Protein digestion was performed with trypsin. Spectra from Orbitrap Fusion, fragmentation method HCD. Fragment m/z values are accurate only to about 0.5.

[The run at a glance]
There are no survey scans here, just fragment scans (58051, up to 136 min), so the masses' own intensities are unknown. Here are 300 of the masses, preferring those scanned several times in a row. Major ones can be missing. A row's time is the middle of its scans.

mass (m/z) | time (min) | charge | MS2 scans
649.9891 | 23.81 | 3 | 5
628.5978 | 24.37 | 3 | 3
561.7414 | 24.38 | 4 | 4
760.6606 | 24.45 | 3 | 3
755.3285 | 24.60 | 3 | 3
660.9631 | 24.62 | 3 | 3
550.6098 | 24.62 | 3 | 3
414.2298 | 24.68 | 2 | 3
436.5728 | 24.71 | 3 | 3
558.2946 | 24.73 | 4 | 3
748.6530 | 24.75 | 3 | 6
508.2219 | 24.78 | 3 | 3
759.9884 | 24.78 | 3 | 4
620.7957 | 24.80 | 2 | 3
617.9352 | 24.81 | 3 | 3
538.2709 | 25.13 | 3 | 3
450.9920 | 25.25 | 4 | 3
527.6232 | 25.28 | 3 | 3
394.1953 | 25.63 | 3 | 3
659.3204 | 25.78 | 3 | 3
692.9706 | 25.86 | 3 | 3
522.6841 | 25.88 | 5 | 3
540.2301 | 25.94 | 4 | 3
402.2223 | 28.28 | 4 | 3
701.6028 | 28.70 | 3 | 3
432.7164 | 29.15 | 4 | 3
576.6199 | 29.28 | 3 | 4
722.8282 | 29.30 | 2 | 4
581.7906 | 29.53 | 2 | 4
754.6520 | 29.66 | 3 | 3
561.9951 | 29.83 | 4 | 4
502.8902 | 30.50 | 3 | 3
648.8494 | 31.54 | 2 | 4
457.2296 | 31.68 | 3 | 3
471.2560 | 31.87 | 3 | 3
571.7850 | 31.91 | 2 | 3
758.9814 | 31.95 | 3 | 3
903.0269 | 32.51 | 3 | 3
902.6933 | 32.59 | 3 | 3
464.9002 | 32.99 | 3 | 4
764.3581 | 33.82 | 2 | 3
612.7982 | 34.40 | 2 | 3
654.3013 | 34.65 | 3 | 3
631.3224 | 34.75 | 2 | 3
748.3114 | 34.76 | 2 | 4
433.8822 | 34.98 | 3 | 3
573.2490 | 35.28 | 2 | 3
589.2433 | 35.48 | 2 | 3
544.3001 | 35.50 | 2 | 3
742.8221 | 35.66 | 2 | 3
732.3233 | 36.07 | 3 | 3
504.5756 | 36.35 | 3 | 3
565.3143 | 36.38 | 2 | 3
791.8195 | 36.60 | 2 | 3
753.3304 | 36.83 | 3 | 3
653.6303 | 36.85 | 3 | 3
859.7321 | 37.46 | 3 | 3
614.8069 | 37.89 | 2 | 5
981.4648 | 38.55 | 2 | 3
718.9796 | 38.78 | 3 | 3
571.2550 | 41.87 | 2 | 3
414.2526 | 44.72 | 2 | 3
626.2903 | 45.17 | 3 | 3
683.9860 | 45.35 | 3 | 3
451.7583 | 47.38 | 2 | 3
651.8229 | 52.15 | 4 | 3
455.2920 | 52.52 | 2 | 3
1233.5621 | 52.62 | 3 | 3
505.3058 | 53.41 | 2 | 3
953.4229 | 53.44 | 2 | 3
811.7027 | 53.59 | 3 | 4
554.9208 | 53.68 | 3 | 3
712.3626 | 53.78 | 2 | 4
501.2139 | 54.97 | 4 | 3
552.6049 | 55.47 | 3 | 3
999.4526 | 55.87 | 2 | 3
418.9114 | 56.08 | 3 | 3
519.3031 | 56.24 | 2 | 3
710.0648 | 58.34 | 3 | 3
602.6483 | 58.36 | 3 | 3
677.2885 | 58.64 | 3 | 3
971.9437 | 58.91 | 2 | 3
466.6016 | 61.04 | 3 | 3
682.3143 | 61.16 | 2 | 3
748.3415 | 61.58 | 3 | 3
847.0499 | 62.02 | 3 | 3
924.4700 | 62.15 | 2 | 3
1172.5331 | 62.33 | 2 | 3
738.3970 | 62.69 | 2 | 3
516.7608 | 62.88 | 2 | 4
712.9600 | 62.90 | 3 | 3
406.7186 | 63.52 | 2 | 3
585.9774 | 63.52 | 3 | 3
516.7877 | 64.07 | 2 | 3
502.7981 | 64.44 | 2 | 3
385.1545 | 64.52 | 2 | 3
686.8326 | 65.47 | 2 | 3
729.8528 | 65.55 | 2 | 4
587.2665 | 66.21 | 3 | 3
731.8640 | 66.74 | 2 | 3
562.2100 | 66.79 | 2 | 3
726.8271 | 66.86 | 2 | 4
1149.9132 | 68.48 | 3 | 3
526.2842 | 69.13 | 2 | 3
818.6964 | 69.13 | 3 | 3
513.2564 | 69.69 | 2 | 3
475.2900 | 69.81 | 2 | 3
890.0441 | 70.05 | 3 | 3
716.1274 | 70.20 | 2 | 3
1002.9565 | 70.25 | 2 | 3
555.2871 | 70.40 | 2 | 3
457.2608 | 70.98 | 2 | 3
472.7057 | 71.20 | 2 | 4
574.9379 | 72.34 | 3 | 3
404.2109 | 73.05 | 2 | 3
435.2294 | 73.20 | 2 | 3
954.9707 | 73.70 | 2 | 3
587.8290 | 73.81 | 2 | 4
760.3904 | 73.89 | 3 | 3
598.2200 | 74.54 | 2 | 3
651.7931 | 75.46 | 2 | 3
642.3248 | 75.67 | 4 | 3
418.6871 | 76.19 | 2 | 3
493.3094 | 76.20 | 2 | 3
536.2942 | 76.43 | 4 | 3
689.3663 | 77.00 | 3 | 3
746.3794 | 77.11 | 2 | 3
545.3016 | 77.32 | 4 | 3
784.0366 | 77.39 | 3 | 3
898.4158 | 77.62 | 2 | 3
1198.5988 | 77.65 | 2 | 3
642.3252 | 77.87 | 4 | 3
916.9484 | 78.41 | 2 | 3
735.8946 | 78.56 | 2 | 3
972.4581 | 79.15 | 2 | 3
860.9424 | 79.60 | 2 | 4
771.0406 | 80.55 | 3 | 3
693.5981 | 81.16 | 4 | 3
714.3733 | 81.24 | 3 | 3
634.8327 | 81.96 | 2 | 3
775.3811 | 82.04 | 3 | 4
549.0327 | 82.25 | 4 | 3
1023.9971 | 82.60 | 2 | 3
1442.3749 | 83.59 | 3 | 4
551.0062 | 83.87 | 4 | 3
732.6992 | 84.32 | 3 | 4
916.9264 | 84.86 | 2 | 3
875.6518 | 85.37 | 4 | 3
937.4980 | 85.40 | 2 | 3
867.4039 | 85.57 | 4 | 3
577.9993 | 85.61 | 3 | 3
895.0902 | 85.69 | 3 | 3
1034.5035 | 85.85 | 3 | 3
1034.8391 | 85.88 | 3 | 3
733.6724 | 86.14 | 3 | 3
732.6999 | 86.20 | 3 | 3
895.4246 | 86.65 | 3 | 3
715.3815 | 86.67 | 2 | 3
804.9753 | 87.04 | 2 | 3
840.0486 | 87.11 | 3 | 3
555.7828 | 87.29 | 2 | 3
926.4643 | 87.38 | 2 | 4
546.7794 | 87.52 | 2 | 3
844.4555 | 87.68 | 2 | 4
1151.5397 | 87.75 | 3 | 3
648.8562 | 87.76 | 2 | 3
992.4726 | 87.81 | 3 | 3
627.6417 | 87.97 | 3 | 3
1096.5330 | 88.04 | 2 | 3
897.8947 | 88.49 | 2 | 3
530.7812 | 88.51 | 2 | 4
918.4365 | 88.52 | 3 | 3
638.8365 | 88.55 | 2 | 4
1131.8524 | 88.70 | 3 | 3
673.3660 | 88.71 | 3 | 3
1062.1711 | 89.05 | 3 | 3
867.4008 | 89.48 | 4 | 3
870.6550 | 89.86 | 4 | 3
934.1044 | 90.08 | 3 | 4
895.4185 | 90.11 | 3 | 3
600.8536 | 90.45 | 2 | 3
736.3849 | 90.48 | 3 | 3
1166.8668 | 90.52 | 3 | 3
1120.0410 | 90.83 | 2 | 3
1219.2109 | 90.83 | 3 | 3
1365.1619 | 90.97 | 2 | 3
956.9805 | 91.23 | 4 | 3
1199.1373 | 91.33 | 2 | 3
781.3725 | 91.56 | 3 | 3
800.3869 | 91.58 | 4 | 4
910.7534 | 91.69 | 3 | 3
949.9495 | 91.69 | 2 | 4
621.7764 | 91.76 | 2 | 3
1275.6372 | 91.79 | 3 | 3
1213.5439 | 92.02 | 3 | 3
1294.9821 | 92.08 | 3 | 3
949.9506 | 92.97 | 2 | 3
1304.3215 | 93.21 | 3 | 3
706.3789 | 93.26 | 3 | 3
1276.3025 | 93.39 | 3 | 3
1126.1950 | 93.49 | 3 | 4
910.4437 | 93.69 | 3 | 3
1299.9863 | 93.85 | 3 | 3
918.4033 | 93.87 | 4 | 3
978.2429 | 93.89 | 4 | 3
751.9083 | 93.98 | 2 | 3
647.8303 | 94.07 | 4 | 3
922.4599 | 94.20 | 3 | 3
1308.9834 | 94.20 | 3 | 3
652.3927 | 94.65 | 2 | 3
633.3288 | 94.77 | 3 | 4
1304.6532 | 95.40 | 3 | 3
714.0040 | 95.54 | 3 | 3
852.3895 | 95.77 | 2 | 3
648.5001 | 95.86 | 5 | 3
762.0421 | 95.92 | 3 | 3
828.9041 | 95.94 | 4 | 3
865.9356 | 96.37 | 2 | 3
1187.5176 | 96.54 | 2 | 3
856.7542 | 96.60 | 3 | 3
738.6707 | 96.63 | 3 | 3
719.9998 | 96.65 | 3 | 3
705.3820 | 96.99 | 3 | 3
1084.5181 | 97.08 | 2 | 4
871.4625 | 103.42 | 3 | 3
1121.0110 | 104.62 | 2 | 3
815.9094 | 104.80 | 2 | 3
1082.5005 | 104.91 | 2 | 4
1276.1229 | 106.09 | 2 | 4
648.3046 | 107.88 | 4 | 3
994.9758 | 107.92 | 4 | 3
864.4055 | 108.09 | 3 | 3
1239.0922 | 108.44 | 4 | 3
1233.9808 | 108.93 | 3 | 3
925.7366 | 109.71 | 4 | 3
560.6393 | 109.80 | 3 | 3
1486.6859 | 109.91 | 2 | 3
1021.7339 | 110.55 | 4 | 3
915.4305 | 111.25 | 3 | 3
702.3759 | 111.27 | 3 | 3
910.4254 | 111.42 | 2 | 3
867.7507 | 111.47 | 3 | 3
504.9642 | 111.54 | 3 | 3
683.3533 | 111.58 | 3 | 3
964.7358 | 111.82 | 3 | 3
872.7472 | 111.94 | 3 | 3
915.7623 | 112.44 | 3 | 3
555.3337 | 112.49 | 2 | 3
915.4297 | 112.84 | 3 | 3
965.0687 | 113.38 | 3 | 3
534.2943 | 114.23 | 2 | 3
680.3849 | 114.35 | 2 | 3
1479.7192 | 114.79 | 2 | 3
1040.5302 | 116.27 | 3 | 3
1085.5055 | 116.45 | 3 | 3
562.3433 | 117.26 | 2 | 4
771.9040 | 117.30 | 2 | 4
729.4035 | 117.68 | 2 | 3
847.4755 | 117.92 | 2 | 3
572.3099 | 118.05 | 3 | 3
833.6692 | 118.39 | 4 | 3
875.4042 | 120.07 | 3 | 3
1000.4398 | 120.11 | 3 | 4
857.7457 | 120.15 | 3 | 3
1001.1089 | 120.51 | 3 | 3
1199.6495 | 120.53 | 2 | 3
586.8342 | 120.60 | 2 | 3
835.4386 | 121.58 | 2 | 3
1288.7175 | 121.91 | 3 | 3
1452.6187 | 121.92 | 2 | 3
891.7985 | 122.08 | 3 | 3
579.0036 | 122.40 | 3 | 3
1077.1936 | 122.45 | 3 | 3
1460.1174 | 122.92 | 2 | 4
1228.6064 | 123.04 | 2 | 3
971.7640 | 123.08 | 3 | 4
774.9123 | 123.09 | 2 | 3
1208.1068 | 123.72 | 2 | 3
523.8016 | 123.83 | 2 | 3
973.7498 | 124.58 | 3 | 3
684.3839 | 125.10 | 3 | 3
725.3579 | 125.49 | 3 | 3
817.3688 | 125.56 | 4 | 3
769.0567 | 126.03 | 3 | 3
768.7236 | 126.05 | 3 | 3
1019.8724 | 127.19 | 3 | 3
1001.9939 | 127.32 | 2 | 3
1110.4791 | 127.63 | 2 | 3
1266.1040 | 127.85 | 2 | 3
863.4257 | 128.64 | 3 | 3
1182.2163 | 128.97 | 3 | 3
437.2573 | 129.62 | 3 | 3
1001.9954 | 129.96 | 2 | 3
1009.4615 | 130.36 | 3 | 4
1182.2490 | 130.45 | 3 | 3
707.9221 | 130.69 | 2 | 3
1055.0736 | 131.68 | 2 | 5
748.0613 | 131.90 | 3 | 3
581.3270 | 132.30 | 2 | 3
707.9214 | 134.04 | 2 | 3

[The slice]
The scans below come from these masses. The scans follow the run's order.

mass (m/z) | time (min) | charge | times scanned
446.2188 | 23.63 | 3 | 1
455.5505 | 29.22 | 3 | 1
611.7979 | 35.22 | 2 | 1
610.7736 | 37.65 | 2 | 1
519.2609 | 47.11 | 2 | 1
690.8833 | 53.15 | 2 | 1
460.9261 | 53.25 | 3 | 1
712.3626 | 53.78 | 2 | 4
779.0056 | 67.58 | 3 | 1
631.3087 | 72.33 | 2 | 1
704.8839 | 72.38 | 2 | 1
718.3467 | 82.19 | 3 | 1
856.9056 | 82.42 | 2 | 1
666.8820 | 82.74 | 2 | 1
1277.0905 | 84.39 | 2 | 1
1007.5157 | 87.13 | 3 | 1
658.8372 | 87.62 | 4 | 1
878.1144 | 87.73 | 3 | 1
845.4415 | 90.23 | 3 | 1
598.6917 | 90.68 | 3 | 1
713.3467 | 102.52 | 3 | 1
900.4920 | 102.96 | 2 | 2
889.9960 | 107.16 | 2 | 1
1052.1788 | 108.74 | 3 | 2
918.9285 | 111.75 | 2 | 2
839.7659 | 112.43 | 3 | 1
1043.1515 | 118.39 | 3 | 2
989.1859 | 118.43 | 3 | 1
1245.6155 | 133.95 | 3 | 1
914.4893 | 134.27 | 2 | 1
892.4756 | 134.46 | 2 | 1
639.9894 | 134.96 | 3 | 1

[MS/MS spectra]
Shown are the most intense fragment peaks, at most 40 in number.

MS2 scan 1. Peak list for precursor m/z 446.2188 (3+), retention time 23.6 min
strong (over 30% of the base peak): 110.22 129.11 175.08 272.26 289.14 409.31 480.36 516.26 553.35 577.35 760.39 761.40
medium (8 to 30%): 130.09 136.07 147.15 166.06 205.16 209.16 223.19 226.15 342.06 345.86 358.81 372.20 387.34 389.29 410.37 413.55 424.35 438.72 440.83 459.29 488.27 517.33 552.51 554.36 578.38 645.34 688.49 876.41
Peak identities: 760.39 b6, 272.26 y2, 110.22 Imm-H, 129.11 a1, 409.31 y3, 289.14 y5^2, 577.35 y5, 516.26 b4, 480.36 y4, 761.40 b6 isotope, 175.08 y1, 205.16 y3^2, 578.38 y5 isotope, 387.34 b3, 517.33 b4 isotope, 410.37 y3 isotope, 645.34 b5
Best match: RMVEEDPAHPR
P(correct): 0.99
Competing matches: none

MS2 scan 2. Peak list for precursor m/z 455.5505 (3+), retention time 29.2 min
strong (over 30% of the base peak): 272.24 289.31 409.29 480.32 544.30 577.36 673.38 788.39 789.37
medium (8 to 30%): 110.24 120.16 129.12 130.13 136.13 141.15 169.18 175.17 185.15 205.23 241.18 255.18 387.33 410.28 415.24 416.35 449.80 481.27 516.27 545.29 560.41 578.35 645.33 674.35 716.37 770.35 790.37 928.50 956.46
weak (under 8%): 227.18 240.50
Against scan 1, this peptide measures about 28.00 Da heavier. Shared peaks include scan 1's y1, y2, y3, y3^2, y4, y5 and y5^2. Shifted by that mass: that scan's b3 to 415.24, b4 to 544.30, b5 to 673.38, b6 to 788.39.
Peak identities: 788.39 b6, 289.31 y5^2, 577.36 y5, 272.24 y2, 409.29 y3, 480.32 y4, 544.30 b4, 789.37 b6 isotope, 673.38 b5, 415.24 b3, 110.24 Imm-H, 175.17 y1, 578.35 y5 isotope, 205.23 y3^2, 481.27 y4 isotope, 545.29 b4 isotope, 387.33 a3, 410.28 y3 isotope, 674.35 b5 isotope, 255.18 y2-17, 516.27 a4 or y9-18^2, 185.15 b1, 956.46 b8, 416.35 b3 isotope, 449.80 prec-18^3, 770.35 b6-18, 240.50 y4^2
Best match: (fo)-RMVEEDPAHPR
P(correct): 0.70
Competing matches: none

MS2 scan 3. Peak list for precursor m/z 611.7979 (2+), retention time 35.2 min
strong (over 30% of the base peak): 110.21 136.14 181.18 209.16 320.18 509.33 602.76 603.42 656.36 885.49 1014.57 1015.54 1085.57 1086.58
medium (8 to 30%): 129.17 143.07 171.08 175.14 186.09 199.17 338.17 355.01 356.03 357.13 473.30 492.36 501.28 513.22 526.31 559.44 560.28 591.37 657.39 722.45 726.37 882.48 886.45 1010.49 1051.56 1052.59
Peak identities: 1014.57 y8, 209.16 b2, 1085.57 y9, 1015.54 y8 isotope, 1086.58 y9 isotope, 885.49 y7, 181.18 a2, 320.18 b3-18, 602.76 prec-18^2, 136.14 Imm-Y, 175.14 y1, 501.28 b4, 722.45 y6, 886.45 y7 isotope, 591.37 y5, 338.17 b3, 473.30 a4 or y4-17
Best match: HAEYMTTLTR
P(correct): 0.99
Competing matches: none

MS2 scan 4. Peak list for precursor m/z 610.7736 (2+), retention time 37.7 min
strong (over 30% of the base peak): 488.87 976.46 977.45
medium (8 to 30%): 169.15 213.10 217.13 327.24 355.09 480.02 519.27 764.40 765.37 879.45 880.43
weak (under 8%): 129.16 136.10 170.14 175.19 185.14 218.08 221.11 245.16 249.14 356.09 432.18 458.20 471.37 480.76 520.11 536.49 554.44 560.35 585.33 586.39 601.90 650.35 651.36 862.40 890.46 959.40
Peak identities: 488.87 y8^2, 976.46 y8, 977.45 y8 isotope, 217.13 a2, 764.40 y6, 879.45 y7, 519.27 y4, 480.02 y8-18^2, 880.43 y7 isotope, 765.37 y6 isotope, 650.35 y5, 175.19 y1, 245.16 b2, 520.11 y4 isotope, 862.40 y7-17, 432.18 y3, 959.40 y8-17, 601.90 prec-18^2, 651.36 y5 isotope
Best match: LMPDNMSQER
P(correct): 0.99
Competing matches: none

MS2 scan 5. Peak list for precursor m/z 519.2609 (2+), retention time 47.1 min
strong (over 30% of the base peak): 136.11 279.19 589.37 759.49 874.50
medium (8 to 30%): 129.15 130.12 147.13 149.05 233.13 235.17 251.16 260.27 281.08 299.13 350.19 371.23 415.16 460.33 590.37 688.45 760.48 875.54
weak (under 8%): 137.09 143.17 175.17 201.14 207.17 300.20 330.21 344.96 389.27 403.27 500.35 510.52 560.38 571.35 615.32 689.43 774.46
Peak identities: 759.49 y7, 279.19 b2, 874.50 y8, 589.37 y5, 251.16 a2, 688.45 y6, 760.48 y7 isotope, 350.19 b3, 875.54 y8 isotope, 460.33 y4, 260.27 y2, 129.15 y1-18, 147.13 y1, 371.23 y3-18 or y7-18^2, 590.37 y5 isotope, 689.43 y6 isotope, 571.35 y5-18, 344.96 y6^2, 510.52 prec-18^2, 389.27 y3, 560.38 b5-18
Best match: YDAVEAELK
P(correct): 0.99
Competing matches: none

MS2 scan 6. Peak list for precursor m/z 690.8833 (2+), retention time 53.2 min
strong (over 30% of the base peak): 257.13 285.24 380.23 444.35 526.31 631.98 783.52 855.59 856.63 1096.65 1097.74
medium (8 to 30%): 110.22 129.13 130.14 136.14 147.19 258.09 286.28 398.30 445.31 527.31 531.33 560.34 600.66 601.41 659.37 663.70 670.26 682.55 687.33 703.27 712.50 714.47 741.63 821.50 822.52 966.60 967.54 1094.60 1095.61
Peak identities: 285.24 b2, 855.59 y9, 856.63 y9 isotope, 257.13 a2, 1096.65 y11, 526.31 b4, 444.35 y4, 531.33 y5, 129.13 y1-18, 822.52 a8, 398.30 b3, 687.33 y7, 966.60 y10-17, 147.19 y1, 445.31 y4 isotope
Best match: HFLQPAGVSPSLK
P(correct): 0.99
Competing matches: none

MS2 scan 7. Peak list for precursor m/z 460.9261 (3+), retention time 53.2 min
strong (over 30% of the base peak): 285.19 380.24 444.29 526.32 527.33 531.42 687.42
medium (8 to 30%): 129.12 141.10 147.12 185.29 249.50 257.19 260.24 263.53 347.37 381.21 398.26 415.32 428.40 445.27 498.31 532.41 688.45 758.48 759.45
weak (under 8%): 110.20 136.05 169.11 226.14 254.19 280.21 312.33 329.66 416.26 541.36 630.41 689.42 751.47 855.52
The same neutral mass as scan 6, at another charge and at about the same time. The peaks in common include that scan's b2, b3, b4, y1, y4, y5, y7 and y9.
Peak identities: 526.32 b4, 687.42 y7, 444.29 y4, 285.19 b2, 531.42 y5, 527.33 b4 isotope, 398.26 b3, 688.45 y7 isotope, 129.12 y1-18, 758.48 y8, 257.19 a2, 445.27 y4 isotope, 428.40 y9^2, 532.41 y5 isotope, 147.12 y1, 759.45 y8 isotope, 498.31 a4, 347.37 y3, 260.24 y2, 630.41 y6, 751.47 b7, 855.52 y9, 312.33 b5^2
Best match: HFLQPAGVSPSLK
P(correct): 0.99
Competing matches: none

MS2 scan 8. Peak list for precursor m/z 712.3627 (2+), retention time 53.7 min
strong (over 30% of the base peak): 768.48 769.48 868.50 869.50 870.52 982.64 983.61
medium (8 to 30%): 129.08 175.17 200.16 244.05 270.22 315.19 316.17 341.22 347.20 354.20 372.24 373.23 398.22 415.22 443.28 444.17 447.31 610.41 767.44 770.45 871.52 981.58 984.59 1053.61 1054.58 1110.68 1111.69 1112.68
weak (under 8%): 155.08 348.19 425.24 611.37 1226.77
Peak identities: 244.05 y2, 129.08 y1-18, 315.19 y3, 981.58 b10, 443.28 y4, 425.24 y4-18
Best match: GSEGTPDSLHKAPK
P(correct): 0.25
Competing matches: QLEDPGAGTPSPVR (confidence 0.15)
Another sequence also explains some of the peaks.

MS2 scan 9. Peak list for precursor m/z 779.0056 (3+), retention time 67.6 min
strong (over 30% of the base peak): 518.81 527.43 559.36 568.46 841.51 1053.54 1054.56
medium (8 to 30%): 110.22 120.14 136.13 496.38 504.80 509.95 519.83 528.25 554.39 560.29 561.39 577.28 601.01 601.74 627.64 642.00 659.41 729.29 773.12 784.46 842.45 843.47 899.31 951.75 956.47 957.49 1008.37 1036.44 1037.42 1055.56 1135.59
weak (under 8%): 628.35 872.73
Peak identities: no ion series assigned
Best match: unassigned

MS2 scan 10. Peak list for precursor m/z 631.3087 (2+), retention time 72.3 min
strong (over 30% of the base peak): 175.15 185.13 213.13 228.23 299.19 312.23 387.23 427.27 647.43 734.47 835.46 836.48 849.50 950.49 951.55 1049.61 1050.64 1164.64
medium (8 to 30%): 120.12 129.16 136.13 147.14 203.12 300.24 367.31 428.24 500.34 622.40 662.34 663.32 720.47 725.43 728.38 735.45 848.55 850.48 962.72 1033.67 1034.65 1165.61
Peak identities: 213.13 b2, 950.49 y8, 835.46 y7, 1049.61 y9, 734.47 y6, 951.55 y8 isotope, 427.27 b4, 387.23 y3, 1050.64 y9 isotope, 1164.64 y10, 185.13 a2, 836.48 y7 isotope, 647.43 y5, 175.15 y1, 312.23 b3, 500.34 y4, 120.12 Imm-F, 1165.61 y10 isotope, 735.45 y6 isotope, 428.24 b4 isotope, 622.40 prec-18^2
Best match: PDVDTSFLPDR
P(correct): 0.99
Competing matches: none

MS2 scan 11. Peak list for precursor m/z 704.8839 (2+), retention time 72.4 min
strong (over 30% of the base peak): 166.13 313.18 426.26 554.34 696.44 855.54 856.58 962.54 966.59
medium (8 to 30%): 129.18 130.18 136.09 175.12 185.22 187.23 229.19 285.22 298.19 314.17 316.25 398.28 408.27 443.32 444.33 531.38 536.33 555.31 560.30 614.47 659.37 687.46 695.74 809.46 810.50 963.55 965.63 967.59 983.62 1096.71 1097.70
Compared with scan 7, the neutral mass is about 28.00 Da heavier. Recurring here: that scan's y4, y5, y7 and y9. Shifted by that mass: that scan's b2 to 313.18, b3 to 426.26, b4 to 554.34.
Peak identities: 855.54 y9, 313.18 b2, 856.58 y9 isotope, 966.59 y10-17, 426.26 b3, 166.13 b1, 554.34 b4, 444.33 y4, 967.59 y10-17 isotope, 695.74 prec-18^2, 687.46 y7, 965.63 b9 or y10-18, 531.38 y5, 1096.71 y11, 983.62 y10, 398.28 a3, 285.22 a2, 1097.70 y11 isotope, 555.31 b4 isotope, 130.18 y1-17, 129.18 y1-18, 408.27 b3-18, 536.33 b4-18
Best match: (fo)-HFLQPAGVSPSLK
P(correct): 0.85
Competing matches: none

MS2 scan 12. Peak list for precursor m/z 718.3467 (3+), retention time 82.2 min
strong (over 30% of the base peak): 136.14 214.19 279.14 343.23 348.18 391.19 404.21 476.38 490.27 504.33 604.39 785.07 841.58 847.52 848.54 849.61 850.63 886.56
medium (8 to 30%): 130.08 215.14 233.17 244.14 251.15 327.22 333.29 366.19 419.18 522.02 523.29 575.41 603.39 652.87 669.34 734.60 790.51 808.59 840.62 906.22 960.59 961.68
Peak identities: 136.14 Imm-Y, 849.61 y15^2, 343.23 b3, 785.07 y14^2, 214.19 b2, 604.39 y16^3, 886.56 y8, 490.27 y13^3, 652.87 y12^2, 840.62 y15-18^2, 906.22 y16^2, 961.68 y17-18^2, 734.60 y13^2, 130.08 y1-17, 669.34 b6-17, 522.02 y10^2, 523.29 y5
Best match: VNEIETYM[+15.9949]DGVHLICTTAK
P(correct): 0.90
Competing matches: none

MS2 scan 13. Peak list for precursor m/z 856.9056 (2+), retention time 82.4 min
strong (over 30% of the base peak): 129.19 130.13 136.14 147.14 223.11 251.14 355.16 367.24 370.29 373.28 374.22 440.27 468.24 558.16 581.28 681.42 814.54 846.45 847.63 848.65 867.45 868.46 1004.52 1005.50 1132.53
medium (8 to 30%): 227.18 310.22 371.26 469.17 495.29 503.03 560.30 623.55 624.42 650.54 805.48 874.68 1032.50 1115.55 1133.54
Peak identities: 468.24 b4, 355.16 b3, 1004.52 y8, 867.45 y7, 136.14 Imm-Y, 681.42 y6, 1005.50 y8 isotope, 846.45 b7, 147.14 y1, 868.46 y7 isotope, 129.19 y1-18, 581.28 b5, 367.24 y3, 440.27 a4, 1132.53 y9, 623.55 y10^2, 1115.55 y9-17, 495.29 y4, 469.17 b4 isotope, 1133.54 y9 isotope, 503.03 y8^2, 310.22 y2, 1032.50 b8
Best match: (pyro)-QNELLQHWGEQGYK
P(correct): 0.99
Competing matches: none

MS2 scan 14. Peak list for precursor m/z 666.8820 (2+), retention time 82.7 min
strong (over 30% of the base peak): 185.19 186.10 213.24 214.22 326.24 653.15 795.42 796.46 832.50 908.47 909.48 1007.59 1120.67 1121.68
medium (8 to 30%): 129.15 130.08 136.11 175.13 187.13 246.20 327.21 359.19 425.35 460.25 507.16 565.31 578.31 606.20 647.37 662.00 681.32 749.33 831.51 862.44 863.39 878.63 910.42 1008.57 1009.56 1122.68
Peak identities: 213.24 b2, 185.19 a2, 908.47 y9, 326.24 b3, 909.48 y9 isotope, 1120.67 y11, 795.42 y8, 1121.68 y11 isotope, 1007.59 y10, 1008.57 y10 isotope, 681.32 y7, 129.15 y1-18, 578.31 y6, 425.35 b4
Best match: LVLVLNCGSSSLK
P(correct): 0.90
Competing matches: none

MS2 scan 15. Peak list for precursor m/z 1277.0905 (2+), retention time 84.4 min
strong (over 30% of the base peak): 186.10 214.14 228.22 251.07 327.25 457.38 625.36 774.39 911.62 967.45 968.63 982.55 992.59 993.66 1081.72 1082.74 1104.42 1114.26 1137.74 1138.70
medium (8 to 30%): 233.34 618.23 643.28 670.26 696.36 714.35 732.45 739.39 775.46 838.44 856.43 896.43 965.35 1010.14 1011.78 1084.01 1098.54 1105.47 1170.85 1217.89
Peak identities: 992.59 b9, 911.62 y15^2, 967.45 y8, 993.66 b9 isotope, 186.10 a2, 327.25 b3, 1114.26 y19^2, 214.14 b2, 1104.42 y9 or b10-17, 1170.85 y20^2, 896.43 y7, 714.35 b7-18, 618.23 b6, 732.45 b7, 696.36 y5
Best match: NVLCTSNPYESQLHAEAYEWAK
P(correct): 0.90
Competing matches: none

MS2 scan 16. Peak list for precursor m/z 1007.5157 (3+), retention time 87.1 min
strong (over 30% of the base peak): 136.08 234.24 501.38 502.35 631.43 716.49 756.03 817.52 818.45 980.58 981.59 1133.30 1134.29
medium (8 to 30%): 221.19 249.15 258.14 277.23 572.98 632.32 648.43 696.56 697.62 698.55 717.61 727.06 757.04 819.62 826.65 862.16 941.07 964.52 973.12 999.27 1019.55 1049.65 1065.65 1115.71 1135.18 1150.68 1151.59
Peak identities: 501.38 y5, 980.58 y9, 136.08 Imm-Y, 817.52 y8 or b7, 502.35 y5 isotope, 234.24 y2, 981.59 y9 isotope, 716.49 y7, 648.43 b11^2, 249.15 a2, 277.23 b2, 1150.68 y11, 862.16 b16-18^2, 826.65 b15-18^2
Best match: YIVEVVNHNLNVSSTAEGLYTSQPGISK isolated at M+1
P(correct): 0.45
Competing matches: YIVEVVN(deam)HNLNVSSTAEGLYTSQPGISK (confidence 0.25); YIVEVVNHNLN(deam)VSSTAEGLYTSQPGISK (confidence 0.10); YIVEVVNHN(deam)LNVSSTAEGLYTSQPGISK (confidence 0.05)

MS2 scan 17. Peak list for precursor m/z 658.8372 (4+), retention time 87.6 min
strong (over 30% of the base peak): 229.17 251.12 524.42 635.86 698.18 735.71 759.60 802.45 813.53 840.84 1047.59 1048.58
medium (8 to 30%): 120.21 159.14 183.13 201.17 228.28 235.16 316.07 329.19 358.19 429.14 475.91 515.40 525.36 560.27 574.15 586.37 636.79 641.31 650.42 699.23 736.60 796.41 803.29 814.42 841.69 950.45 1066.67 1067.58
Peak identities: 524.42 y10^2 or b5-18, 698.18 y19^3, 840.84 y23^3, 802.45 y22^3, 735.71 y20^3, 1047.59 y10, 635.86 y18^3, 229.17 b2, 813.53 y8, 1048.58 y10 isotope, 201.17 a2, 560.27 y16^3, 950.45 y9, 515.40 y5, 120.21 Imm-F, 329.19 y3, 796.41 y8-17 or y22-18^3, 814.42 y8 isotope, 475.91 y9^2, 429.14 b4, 586.37 y6, 358.19 b3, 159.14 Imm-W, 574.15 y11^2
Best match: LDEALWARPAESFVPHNLAGEGPR
P(correct): 0.99
Competing matches: none

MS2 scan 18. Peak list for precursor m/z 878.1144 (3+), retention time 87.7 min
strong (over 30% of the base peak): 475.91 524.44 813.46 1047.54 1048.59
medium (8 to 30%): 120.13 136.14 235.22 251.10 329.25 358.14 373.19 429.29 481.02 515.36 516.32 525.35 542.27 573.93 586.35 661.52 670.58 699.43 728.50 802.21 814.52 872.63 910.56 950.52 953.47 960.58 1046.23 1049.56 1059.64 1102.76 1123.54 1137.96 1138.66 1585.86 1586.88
Same neutral mass as scan 17, in a different charge state and at about the same time. Shared peaks include that scan's y5, y6, y8, y9, y9^2, y10, y11^2 and y22^3.
Peak identities: 524.44 y10^2, 1047.54 y10, 1048.59 y10 isotope, 813.46 y8, 475.91 y9^2, 802.21 y22^3, 1046.23 y19^2, 515.36 y5, 1123.54 b10, 586.35 y6, 950.52 y9, 814.52 y8 isotope, 953.47 y18^2, 120.13 Imm-F, 699.43 y7, 429.29 b4, 670.58 b12^2, 573.93 y11^2, 1102.76 y20^2, 542.27 b5, 1585.86 b14, 1137.96 y21^2, 329.25 y3, 661.52 b12-18^2, 358.14 b3, 1586.88 b14 isotope, 728.50 b6, 1059.64 b19^2, 910.56 b16^2
Best match: LDEALWARPAESFVPHNLAGEGPR
P(correct): 0.99
Competing matches: none

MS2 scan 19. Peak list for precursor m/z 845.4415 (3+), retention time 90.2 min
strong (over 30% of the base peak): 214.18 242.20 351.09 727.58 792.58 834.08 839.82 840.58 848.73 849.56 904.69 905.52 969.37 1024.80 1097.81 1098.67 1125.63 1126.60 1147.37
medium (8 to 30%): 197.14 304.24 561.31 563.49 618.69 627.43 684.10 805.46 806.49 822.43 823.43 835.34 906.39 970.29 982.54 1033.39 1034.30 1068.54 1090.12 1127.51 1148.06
Peak identities: 839.82 prec-18^3, 214.18 a2, 848.73 y15^2, 1125.63 y10, 242.20 b2, 1097.81 y19^2, 969.37 y17^2, 727.58 y13^2, 1147.37 y20^2, 304.24 y2, 1033.39 y18^2, 627.43 y11^2, 805.46 y6-18, 684.10 y12^2, 563.49 y10^2, 823.43 y6, 1068.54 y9, 561.31 y4, 822.43 b7-17
Best match: QLVEQQILESIQGSGTYVKEER
P(correct): 0.99
Competing matches: none

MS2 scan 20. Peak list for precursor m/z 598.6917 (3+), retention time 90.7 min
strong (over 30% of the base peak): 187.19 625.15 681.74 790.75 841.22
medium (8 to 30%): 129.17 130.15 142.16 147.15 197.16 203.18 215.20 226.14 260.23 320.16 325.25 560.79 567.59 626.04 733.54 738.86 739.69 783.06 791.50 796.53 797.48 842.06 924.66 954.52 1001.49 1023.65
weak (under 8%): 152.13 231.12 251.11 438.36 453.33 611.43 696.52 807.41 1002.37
Peak identities: 625.15 y11^2, 790.75 y14^2, 841.22 y15^2, 187.19 a2, 681.74 y12^2, 796.53 y7, 215.20 b2, 129.17 y1-18, 260.23 y2, 147.15 y1, 924.66 y8, 797.48 y7 isotope, 1023.65 y9, 738.86 y13^2, 197.16 b2-18
Best match: LTCDIPQVKPLNIVIK
P(correct): 0.90
Competing matches: none

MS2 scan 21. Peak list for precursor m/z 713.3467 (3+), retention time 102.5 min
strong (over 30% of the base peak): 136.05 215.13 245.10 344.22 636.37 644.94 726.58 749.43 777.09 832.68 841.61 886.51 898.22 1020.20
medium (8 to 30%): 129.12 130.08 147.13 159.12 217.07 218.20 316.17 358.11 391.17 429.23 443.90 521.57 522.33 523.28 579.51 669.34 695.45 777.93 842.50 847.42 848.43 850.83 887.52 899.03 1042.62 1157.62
Against scan 12, the neutral mass is about 15.00 Da lighter. Recurring here: that scan's y5 and y8. Shifted by that mass, divided by the ion's charge: scan 12's y12^2 to 644.94, y14^2 to 777.09.
Peak identities: 841.61 y15^2, 777.09 y14^2, 898.22 y16^2, 344.22 b3, 886.51 y8, 136.05 Imm-Y, 726.58 y13^2, 215.13 b2, 1020.20 y18^2, 644.94 y12^2, 636.37 y6, 749.43 y7, 443.90 y8^2, 887.52 y8 isotope, 130.08 y1-17, 147.13 y1, 316.17 a3, 1042.62 y10, 523.28 y5, 850.83 b15-18^2, 129.12 y1-18, 1157.62 y11, 669.34 b6-18, 695.45 b12^2, 429.23 a4, 218.20 y2, 579.51 y11^2
Best match: VN[+0.9840]EIETYMDGVHLICTTAK
P(correct): 0.90
Competing matches: none

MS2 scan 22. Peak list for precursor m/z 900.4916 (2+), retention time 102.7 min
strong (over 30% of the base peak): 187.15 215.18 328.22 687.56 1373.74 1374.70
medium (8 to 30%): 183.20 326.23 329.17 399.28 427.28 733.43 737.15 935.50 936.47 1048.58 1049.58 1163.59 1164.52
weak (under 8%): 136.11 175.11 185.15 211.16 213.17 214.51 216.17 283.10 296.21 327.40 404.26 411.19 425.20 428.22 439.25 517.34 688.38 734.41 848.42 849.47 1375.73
Peak identities: 328.22 b3, 215.18 b2, 687.56 y12^2, 1373.74 y12, 187.15 a2, 1374.70 y12 isotope, 935.50 y8, 1048.58 y9, 1163.59 y10, 733.43 y6, 427.28 b4, 737.15 y13^2, 936.47 y8 isotope, 399.28 a4, 1164.52 y10 isotope, 848.42 y7, 517.34 y4, 428.22 b4 isotope, 404.26 y3, 175.11 y1, 849.47 y7 isotope
Best match: TILVPIDISDSELTQR
P(correct): 0.99
Competing matches: none

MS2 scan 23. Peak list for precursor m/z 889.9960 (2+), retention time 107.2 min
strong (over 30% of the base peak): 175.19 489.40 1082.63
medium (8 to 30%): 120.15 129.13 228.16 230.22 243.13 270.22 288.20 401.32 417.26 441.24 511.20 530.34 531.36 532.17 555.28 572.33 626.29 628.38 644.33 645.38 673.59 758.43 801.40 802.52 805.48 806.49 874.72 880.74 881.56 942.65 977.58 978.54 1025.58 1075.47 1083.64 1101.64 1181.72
Peak identities: 489.40 y7^2, 175.19 y1, 880.74 prec-18^2, 977.58 y7, 270.22 b3-18, 802.52 y13^2 or b14^2, 978.54 y7 isotope, 401.32 b4, 572.33 y4, 288.20 b3, 801.40 b8, 555.28 b6-18 or y4-17
Best match: SSLLATLDYLEQLRR isolated at M+1
P(correct): 0.90
Competing matches: none

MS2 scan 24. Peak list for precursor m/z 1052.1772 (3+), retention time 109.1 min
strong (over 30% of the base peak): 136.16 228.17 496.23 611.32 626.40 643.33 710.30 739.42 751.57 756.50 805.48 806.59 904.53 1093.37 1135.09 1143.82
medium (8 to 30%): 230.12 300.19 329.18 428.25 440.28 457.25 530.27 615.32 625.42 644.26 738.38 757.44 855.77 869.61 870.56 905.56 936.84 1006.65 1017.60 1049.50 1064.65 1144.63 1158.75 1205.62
Peak identities: no ion series assigned
Best match: none found

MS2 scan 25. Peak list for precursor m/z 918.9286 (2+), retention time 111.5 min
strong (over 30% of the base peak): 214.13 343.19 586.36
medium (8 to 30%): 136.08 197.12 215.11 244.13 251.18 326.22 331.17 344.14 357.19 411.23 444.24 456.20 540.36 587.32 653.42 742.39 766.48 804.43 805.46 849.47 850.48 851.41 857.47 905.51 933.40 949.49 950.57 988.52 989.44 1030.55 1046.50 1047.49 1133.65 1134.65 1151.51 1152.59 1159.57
Peak identities: 343.19 b3, 214.13 b2, 586.36 y5, 197.12 b2-17, 326.22 b3-17, 849.47 b7, 1151.51 y10, 988.52 y9, 857.47 y8, 587.32 y5 isotope, 742.39 y7, 136.08 Imm-Y, 989.44 y9 isotope, 456.20 b4
Best match: VNEIETYMDGVHLICT
P(correct): 0.90
Competing matches: none

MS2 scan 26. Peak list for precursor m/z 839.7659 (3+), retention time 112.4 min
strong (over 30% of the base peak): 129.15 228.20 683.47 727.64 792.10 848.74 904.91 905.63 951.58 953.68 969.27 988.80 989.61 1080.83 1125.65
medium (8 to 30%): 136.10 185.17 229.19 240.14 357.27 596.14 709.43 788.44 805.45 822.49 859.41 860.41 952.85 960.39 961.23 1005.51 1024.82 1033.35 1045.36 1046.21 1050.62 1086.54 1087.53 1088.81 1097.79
Against scan 19, this peptide measures about 17.03 Da lighter. Recurring here: scan 19's y10, y13^2, y15^2, y17^2, y18^2 and y19^2.
Peak identities: 848.74 y15^2, 792.10 y14^2, 969.27 y17^2, 904.91 y16^2, 727.64 y13^2, 1125.65 y10, 1033.35 y18^2, 1097.79 y19^2, 1050.62 y9-18, 709.43 b6, 805.45 b7-17 or y6-18, 822.49 b7, 788.44 b15-18^2, 136.10 Imm-Y
Best match: (pyro)-QLVEQQILESIQGSGTYVKEER
P(correct): 0.90
Competing matches: none

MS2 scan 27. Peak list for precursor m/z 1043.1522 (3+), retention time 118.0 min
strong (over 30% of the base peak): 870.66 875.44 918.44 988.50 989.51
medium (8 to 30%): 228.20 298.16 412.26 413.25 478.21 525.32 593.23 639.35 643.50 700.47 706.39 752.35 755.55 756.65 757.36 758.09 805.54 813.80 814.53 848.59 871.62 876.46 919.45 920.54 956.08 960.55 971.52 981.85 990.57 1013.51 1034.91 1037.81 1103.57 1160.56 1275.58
Peak identities: 988.50 b8, 989.51 y9, 918.44 y8, 870.66 b15^2, 875.44 b7, 919.45 y8 isotope, 990.57 y9 isotope, 700.47 b12^2, 757.36 b13^2, 643.50 b11^2, 478.21 y4, 706.39 y6, 960.55 a8, 593.23 y5, 1160.56 y11, 1275.58 y12, 1103.57 y10, 971.52 b8-17 or y9-18, 813.80 b14^2, 876.46 b7 isotope
Best match: NFFDHVDIPAENINLLN[+0.9840]GNAPDIDAECR
P(correct): 0.85
Competing matches: none

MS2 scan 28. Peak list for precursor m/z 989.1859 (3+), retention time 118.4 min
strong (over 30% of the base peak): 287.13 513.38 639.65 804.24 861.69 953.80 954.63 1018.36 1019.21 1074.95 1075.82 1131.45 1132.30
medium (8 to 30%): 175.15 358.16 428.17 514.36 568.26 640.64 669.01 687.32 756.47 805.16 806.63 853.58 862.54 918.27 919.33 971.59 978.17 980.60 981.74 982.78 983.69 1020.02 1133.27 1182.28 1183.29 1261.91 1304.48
Peak identities: 1074.95 y19^2, 1018.36 y18^2, 513.38 y4, 1131.45 y20^2, 639.65 y11^2, 804.24 y14^2, 953.80 y17^2, 287.13 b3, 861.69 y15^2, 918.27 y16^2, 514.36 y4 isotope, 358.16 b4, 175.15 y1, 1304.48 y24^2, 687.32 b8-17, 428.17 b5-17
Best match: DGNASGTTLLEALDCILPPTRPTDKPLR isolated at M+1
P(correct): 0.30
Competing matches: none

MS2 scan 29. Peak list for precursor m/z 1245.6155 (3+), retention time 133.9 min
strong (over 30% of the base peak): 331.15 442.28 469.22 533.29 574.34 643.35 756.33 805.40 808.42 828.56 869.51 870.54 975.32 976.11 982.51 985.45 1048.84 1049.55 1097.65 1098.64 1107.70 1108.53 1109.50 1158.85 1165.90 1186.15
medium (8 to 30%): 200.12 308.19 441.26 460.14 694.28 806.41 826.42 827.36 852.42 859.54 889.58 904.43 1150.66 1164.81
Peak identities: 975.32 y18^2, 869.51 y8, 1048.84 y19^2, 1097.65 y10, 574.34 y5, 870.54 y8 isotope, 1098.64 y10 isotope, 460.14 b4, 852.42 y8-17, 694.28 b6
Best match: EMAQYASNITSVLCQFPSQQIANILDSHAATLNR
P(correct): 0.60
Competing matches: none

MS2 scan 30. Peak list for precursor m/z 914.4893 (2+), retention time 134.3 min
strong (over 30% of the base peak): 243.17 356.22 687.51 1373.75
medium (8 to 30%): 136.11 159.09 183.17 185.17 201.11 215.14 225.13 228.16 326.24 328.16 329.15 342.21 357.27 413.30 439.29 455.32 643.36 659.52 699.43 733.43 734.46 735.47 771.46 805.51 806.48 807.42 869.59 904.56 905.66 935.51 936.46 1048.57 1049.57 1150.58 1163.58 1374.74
Peak identities: 356.22 b3, 1373.75 y12, 243.17 b2, 687.51 y12^2, 935.51 y8, 328.16 a3, 1374.74 y12 isotope, 455.32 b4, 733.43 y6, 357.27 b3 isotope, 215.14 a2, 1048.57 y9, 1163.58 y10, 936.46 y8 isotope, 905.66 prec-18^2, 225.13 b2-18
Best match: (fo)-TILVPIDISDSELTQR
P(correct): 0.35
Competing matches: none

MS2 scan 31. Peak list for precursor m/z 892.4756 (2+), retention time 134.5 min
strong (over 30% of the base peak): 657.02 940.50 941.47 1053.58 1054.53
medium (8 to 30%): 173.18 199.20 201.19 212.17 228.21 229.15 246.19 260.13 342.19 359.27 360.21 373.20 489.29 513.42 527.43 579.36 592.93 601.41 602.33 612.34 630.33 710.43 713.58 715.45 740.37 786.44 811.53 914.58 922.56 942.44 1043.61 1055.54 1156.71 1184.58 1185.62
Peak identities: 1053.58 b10, 1054.53 b10 isotope, 940.50 b9, 657.02 b12^2, 941.47 b9 isotope, 1184.58 b11, 527.43 b10^2, 229.15 y2-17, 246.19 y2, 713.58 b13^2 or y6-18, 228.21 y2-18, 592.93 b11^2, 1185.62 b11 isotope, 811.53 b8, 710.43 b7, 922.56 b9-18, 201.19 b2, 579.36 b6, 359.27 y3, 173.18 a2, 342.19 y3-17
Best match: SLIAGHMTEIMQLLNL
P(correct): 0.99
Competing matches: none

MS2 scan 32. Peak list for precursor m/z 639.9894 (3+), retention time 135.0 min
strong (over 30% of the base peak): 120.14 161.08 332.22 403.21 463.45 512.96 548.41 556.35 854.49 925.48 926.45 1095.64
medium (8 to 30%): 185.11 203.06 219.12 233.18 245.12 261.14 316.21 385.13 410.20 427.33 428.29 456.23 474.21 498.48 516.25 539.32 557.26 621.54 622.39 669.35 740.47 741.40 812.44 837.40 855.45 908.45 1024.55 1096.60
Peak identities: 120.14 Imm-F, 925.48 b10, 463.45 b10^2, 548.41 b12^2, 512.96 b11^2, 1095.64 b12, 161.08 y2, 926.45 b10 isotope, 556.35 b6, 854.49 b9, 1024.55 b11, 669.35 b7, 474.21 y5-18, 1096.60 b12 isotope, 740.47 b8, 908.45 b10-17, 855.45 b9 isotope, 427.33 b5, 539.32 b6-17 or b12-18^2, 557.26 b6 isotope, 410.20 b5-17
Best match: LGGAQEIANAVAFLASDEAA
P(correct): 0.90
Competing matches: none

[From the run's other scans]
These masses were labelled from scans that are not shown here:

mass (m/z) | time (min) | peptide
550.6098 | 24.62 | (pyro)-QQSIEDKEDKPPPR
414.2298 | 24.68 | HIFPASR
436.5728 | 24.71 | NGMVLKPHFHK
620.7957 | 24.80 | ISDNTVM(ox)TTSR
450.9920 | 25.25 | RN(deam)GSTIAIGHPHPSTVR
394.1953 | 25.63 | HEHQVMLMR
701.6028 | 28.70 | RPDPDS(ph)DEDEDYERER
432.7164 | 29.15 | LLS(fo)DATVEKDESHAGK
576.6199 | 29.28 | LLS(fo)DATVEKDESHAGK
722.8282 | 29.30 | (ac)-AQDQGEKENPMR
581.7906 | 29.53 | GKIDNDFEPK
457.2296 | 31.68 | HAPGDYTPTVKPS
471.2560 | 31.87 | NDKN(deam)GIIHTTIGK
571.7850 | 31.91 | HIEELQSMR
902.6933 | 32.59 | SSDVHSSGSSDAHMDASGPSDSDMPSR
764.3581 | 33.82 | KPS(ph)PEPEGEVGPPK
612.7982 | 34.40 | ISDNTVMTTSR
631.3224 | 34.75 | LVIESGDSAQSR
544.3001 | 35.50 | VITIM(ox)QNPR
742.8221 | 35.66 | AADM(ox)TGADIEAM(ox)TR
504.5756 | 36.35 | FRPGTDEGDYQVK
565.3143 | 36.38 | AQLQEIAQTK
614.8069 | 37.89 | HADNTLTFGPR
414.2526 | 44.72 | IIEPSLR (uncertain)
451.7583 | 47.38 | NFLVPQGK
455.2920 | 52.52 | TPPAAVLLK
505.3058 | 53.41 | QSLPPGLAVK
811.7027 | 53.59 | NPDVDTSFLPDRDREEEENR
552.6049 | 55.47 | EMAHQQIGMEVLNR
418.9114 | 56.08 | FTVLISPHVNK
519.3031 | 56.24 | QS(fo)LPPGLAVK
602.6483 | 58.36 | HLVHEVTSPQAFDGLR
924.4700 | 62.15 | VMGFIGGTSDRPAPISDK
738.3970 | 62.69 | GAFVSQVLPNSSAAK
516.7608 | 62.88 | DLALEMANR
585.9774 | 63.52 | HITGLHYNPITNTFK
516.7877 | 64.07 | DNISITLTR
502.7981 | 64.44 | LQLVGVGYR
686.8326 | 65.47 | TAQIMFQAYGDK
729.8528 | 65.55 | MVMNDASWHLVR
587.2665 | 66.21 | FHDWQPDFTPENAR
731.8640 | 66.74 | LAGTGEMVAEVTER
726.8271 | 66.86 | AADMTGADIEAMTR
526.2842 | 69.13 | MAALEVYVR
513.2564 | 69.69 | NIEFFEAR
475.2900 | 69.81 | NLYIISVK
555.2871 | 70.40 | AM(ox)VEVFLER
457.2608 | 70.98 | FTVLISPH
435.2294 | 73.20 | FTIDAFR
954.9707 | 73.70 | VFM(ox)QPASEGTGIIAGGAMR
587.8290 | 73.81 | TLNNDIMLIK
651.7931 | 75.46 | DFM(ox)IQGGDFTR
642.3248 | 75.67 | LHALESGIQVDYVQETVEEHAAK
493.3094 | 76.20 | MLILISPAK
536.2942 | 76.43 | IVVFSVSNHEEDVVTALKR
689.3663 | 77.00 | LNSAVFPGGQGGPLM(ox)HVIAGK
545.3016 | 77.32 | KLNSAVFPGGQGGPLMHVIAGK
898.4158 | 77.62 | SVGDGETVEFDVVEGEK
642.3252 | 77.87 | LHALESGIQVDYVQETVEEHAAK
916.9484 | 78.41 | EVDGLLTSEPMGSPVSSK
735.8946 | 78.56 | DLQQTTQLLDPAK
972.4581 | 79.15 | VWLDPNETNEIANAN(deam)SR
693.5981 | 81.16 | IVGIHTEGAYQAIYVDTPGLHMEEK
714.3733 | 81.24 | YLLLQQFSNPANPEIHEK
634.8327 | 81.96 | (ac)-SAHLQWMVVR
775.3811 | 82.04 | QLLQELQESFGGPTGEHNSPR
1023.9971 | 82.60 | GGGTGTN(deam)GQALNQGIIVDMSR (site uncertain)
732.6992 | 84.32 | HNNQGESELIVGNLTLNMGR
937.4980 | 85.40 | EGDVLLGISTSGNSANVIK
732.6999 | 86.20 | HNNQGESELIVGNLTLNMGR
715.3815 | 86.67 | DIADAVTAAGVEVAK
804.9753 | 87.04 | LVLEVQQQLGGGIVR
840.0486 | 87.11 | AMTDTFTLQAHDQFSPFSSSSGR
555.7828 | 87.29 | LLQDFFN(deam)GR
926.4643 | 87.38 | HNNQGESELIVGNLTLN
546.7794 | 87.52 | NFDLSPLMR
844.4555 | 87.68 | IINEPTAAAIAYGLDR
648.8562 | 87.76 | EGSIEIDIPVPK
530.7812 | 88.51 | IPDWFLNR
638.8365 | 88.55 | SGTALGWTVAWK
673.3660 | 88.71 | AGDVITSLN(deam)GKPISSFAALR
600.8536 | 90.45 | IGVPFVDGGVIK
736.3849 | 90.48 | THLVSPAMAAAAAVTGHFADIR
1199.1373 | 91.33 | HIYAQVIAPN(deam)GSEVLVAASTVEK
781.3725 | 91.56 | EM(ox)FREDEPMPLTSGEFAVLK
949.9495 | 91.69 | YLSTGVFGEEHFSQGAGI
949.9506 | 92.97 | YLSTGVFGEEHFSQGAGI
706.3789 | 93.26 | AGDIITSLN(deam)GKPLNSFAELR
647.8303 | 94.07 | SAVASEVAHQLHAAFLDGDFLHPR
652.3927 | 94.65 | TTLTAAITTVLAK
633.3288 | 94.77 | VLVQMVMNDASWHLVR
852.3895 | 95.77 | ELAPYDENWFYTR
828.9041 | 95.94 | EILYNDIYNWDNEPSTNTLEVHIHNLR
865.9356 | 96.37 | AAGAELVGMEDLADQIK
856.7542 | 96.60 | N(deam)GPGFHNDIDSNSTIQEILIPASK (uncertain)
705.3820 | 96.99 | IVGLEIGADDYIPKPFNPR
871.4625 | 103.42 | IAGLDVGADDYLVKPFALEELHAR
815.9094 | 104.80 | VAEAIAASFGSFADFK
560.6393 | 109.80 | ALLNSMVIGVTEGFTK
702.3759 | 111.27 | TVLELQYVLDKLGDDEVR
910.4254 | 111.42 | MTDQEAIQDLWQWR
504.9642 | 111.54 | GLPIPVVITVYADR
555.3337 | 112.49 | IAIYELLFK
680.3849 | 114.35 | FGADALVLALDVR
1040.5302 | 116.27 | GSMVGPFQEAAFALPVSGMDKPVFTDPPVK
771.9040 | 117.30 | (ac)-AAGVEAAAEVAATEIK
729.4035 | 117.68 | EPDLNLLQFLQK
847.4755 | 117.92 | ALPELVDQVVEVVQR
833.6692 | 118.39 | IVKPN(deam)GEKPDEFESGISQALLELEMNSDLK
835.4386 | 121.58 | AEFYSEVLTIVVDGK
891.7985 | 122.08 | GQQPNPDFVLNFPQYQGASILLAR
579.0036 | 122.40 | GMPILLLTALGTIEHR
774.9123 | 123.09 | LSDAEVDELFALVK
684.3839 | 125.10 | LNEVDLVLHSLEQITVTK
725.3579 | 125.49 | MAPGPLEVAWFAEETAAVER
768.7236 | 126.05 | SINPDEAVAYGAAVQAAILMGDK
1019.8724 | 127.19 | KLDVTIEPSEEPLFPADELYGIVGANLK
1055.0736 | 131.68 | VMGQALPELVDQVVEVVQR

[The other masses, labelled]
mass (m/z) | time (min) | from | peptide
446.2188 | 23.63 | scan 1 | RMVEEDPAHPR
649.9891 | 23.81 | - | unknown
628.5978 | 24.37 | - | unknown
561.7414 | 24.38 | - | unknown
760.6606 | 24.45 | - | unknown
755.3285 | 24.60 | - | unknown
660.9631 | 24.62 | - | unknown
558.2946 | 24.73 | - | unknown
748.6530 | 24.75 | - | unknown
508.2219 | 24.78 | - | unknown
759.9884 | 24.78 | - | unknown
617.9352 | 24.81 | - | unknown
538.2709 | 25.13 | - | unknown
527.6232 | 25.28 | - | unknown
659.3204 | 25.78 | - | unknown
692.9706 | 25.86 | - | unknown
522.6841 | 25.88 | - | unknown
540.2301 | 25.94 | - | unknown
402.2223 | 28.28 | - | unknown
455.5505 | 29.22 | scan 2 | (fo)-RMVEEDPAHPR (uncertain)
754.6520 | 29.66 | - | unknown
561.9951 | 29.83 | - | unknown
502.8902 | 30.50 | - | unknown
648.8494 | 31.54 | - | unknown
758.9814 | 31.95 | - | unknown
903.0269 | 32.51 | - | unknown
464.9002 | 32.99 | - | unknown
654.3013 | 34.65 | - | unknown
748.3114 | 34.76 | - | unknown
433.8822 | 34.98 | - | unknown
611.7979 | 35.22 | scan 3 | HAEYMTTLTR
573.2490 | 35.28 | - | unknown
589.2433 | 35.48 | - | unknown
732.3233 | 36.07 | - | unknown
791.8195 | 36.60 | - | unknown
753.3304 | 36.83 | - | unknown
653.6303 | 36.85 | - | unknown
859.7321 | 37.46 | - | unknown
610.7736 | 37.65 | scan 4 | LMPDNMSQER
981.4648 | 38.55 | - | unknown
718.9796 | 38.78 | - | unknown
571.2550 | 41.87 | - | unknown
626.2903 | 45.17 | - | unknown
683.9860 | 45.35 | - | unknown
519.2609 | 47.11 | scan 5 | YDAVEAELK
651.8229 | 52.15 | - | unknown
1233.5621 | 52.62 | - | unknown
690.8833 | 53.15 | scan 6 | HFLQPAGVSPSLK
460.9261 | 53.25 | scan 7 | HFLQPAGVSPSLK
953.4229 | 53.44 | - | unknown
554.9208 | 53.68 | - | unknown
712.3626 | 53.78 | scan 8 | GSEGTPDSLHKAPK (only a guess)
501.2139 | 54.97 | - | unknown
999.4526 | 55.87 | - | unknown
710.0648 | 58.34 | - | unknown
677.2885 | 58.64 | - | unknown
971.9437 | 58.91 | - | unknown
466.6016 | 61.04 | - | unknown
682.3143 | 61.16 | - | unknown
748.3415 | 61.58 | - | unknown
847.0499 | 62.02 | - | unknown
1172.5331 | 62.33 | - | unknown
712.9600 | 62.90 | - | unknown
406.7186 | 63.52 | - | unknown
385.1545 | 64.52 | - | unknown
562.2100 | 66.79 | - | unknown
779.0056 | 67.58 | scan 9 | unknown
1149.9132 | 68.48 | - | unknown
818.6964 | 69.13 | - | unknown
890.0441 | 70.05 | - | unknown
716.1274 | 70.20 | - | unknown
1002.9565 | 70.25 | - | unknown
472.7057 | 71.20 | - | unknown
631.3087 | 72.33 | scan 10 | PDVDTSFLPDR
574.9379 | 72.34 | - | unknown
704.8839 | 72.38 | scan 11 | (fo)-HFLQPAGVSPSLK
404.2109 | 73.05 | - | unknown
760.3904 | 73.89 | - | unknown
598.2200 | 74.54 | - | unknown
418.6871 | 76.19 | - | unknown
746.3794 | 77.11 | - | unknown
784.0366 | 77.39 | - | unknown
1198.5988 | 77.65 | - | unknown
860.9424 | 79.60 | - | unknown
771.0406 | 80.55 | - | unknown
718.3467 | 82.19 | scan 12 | VNEIETYM[+15.9949]DGVHLICTTAK
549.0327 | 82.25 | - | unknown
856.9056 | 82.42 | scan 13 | (pyro)-QNELLQHWGEQGYK
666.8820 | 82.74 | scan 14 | LVLVLNCGSSSLK
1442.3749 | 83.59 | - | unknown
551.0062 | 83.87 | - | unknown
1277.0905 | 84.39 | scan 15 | NVLCTSNPYESQLHAEAYEWAK
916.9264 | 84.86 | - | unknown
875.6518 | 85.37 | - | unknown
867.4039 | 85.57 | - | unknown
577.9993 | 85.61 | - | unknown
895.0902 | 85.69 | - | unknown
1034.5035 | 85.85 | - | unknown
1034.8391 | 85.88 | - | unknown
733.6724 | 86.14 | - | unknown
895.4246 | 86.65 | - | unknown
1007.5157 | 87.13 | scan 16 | YIVEVVNHNLNVSSTAEGLYTSQPGISK isolated at M+1 (modification uncertain)
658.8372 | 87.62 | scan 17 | LDEALWARPAESFVPHNLAGEGPR
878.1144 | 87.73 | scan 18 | LDEALWARPAESFVPHNLAGEGPR
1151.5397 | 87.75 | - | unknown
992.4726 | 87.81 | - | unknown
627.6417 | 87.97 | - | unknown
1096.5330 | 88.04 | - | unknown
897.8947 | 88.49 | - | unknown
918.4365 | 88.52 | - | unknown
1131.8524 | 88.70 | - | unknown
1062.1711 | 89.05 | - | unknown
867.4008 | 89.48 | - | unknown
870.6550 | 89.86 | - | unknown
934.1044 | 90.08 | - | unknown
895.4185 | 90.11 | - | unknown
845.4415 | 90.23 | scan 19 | QLVEQQILESIQGSGTYVKEER
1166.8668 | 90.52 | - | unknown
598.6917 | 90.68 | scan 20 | LTCDIPQVKPLNIVIK
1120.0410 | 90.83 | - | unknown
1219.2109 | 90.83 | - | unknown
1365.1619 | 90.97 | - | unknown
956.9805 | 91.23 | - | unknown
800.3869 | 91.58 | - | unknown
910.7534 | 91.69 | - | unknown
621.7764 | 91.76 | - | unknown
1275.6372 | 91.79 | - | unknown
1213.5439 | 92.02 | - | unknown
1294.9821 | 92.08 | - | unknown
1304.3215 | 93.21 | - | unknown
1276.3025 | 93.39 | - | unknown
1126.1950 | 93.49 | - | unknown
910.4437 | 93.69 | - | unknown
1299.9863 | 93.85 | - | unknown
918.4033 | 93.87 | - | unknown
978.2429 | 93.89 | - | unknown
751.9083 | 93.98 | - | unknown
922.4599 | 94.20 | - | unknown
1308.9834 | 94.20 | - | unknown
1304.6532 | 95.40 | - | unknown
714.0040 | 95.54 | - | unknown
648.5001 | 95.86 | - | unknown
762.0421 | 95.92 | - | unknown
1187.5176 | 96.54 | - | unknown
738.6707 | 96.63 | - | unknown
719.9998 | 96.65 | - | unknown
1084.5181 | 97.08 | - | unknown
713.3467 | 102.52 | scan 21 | VN[+0.9840]EIETYMDGVHLICTTAK
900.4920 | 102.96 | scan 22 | TILVPIDISDSELTQR
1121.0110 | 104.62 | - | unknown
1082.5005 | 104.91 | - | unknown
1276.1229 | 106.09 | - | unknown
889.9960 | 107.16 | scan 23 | SSLLATLDYLEQLRR isolated at M+1
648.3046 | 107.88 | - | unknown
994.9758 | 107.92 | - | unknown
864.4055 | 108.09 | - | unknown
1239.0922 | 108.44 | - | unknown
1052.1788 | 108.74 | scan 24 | unknown
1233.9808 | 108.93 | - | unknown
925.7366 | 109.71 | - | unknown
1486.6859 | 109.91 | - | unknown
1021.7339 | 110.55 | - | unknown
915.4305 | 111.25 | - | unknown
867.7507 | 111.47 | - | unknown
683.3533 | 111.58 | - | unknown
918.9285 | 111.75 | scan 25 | VNEIETYMDGVHLICT
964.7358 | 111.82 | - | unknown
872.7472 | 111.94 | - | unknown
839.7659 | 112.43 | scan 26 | (pyro)-QLVEQQILESIQGSGTYVKEER
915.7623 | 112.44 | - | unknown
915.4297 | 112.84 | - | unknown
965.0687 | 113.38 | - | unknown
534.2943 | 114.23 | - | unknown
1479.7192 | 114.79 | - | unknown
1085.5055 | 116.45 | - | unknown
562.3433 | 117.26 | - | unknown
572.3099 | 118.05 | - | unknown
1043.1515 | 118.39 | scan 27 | NFFDHVDIPAENINLLN[+0.9840]GNAPDIDAECR
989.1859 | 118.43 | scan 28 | DGNASGTTLLEALDCILPPTRPTDKPLR isolated at M+1 (only a guess)
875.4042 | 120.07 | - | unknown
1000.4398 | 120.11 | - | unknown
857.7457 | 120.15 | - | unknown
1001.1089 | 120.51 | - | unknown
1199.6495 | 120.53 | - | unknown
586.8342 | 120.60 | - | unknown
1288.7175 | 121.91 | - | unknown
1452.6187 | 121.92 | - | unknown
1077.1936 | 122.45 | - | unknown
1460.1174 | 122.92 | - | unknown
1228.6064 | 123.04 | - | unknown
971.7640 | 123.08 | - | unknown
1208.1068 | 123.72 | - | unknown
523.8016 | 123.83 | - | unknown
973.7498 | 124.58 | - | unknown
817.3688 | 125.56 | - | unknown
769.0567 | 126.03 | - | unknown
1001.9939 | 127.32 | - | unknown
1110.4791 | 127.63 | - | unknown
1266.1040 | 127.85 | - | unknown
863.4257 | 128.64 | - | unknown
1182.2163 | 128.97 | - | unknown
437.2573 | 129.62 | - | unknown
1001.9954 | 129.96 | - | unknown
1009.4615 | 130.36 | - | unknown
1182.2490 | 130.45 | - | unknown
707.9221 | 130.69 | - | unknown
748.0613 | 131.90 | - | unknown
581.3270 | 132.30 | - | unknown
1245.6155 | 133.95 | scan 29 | EMAQYASNITSVLCQFPSQQIANILDSHAATLNR (uncertain)
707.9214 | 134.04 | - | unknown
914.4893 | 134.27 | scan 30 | (fo)-TILVPIDISDSELTQR (only a guess)
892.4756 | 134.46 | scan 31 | SLIAGHMTEIMQLLNL
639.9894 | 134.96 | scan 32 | LGGAQEIANAVAFLASDEAA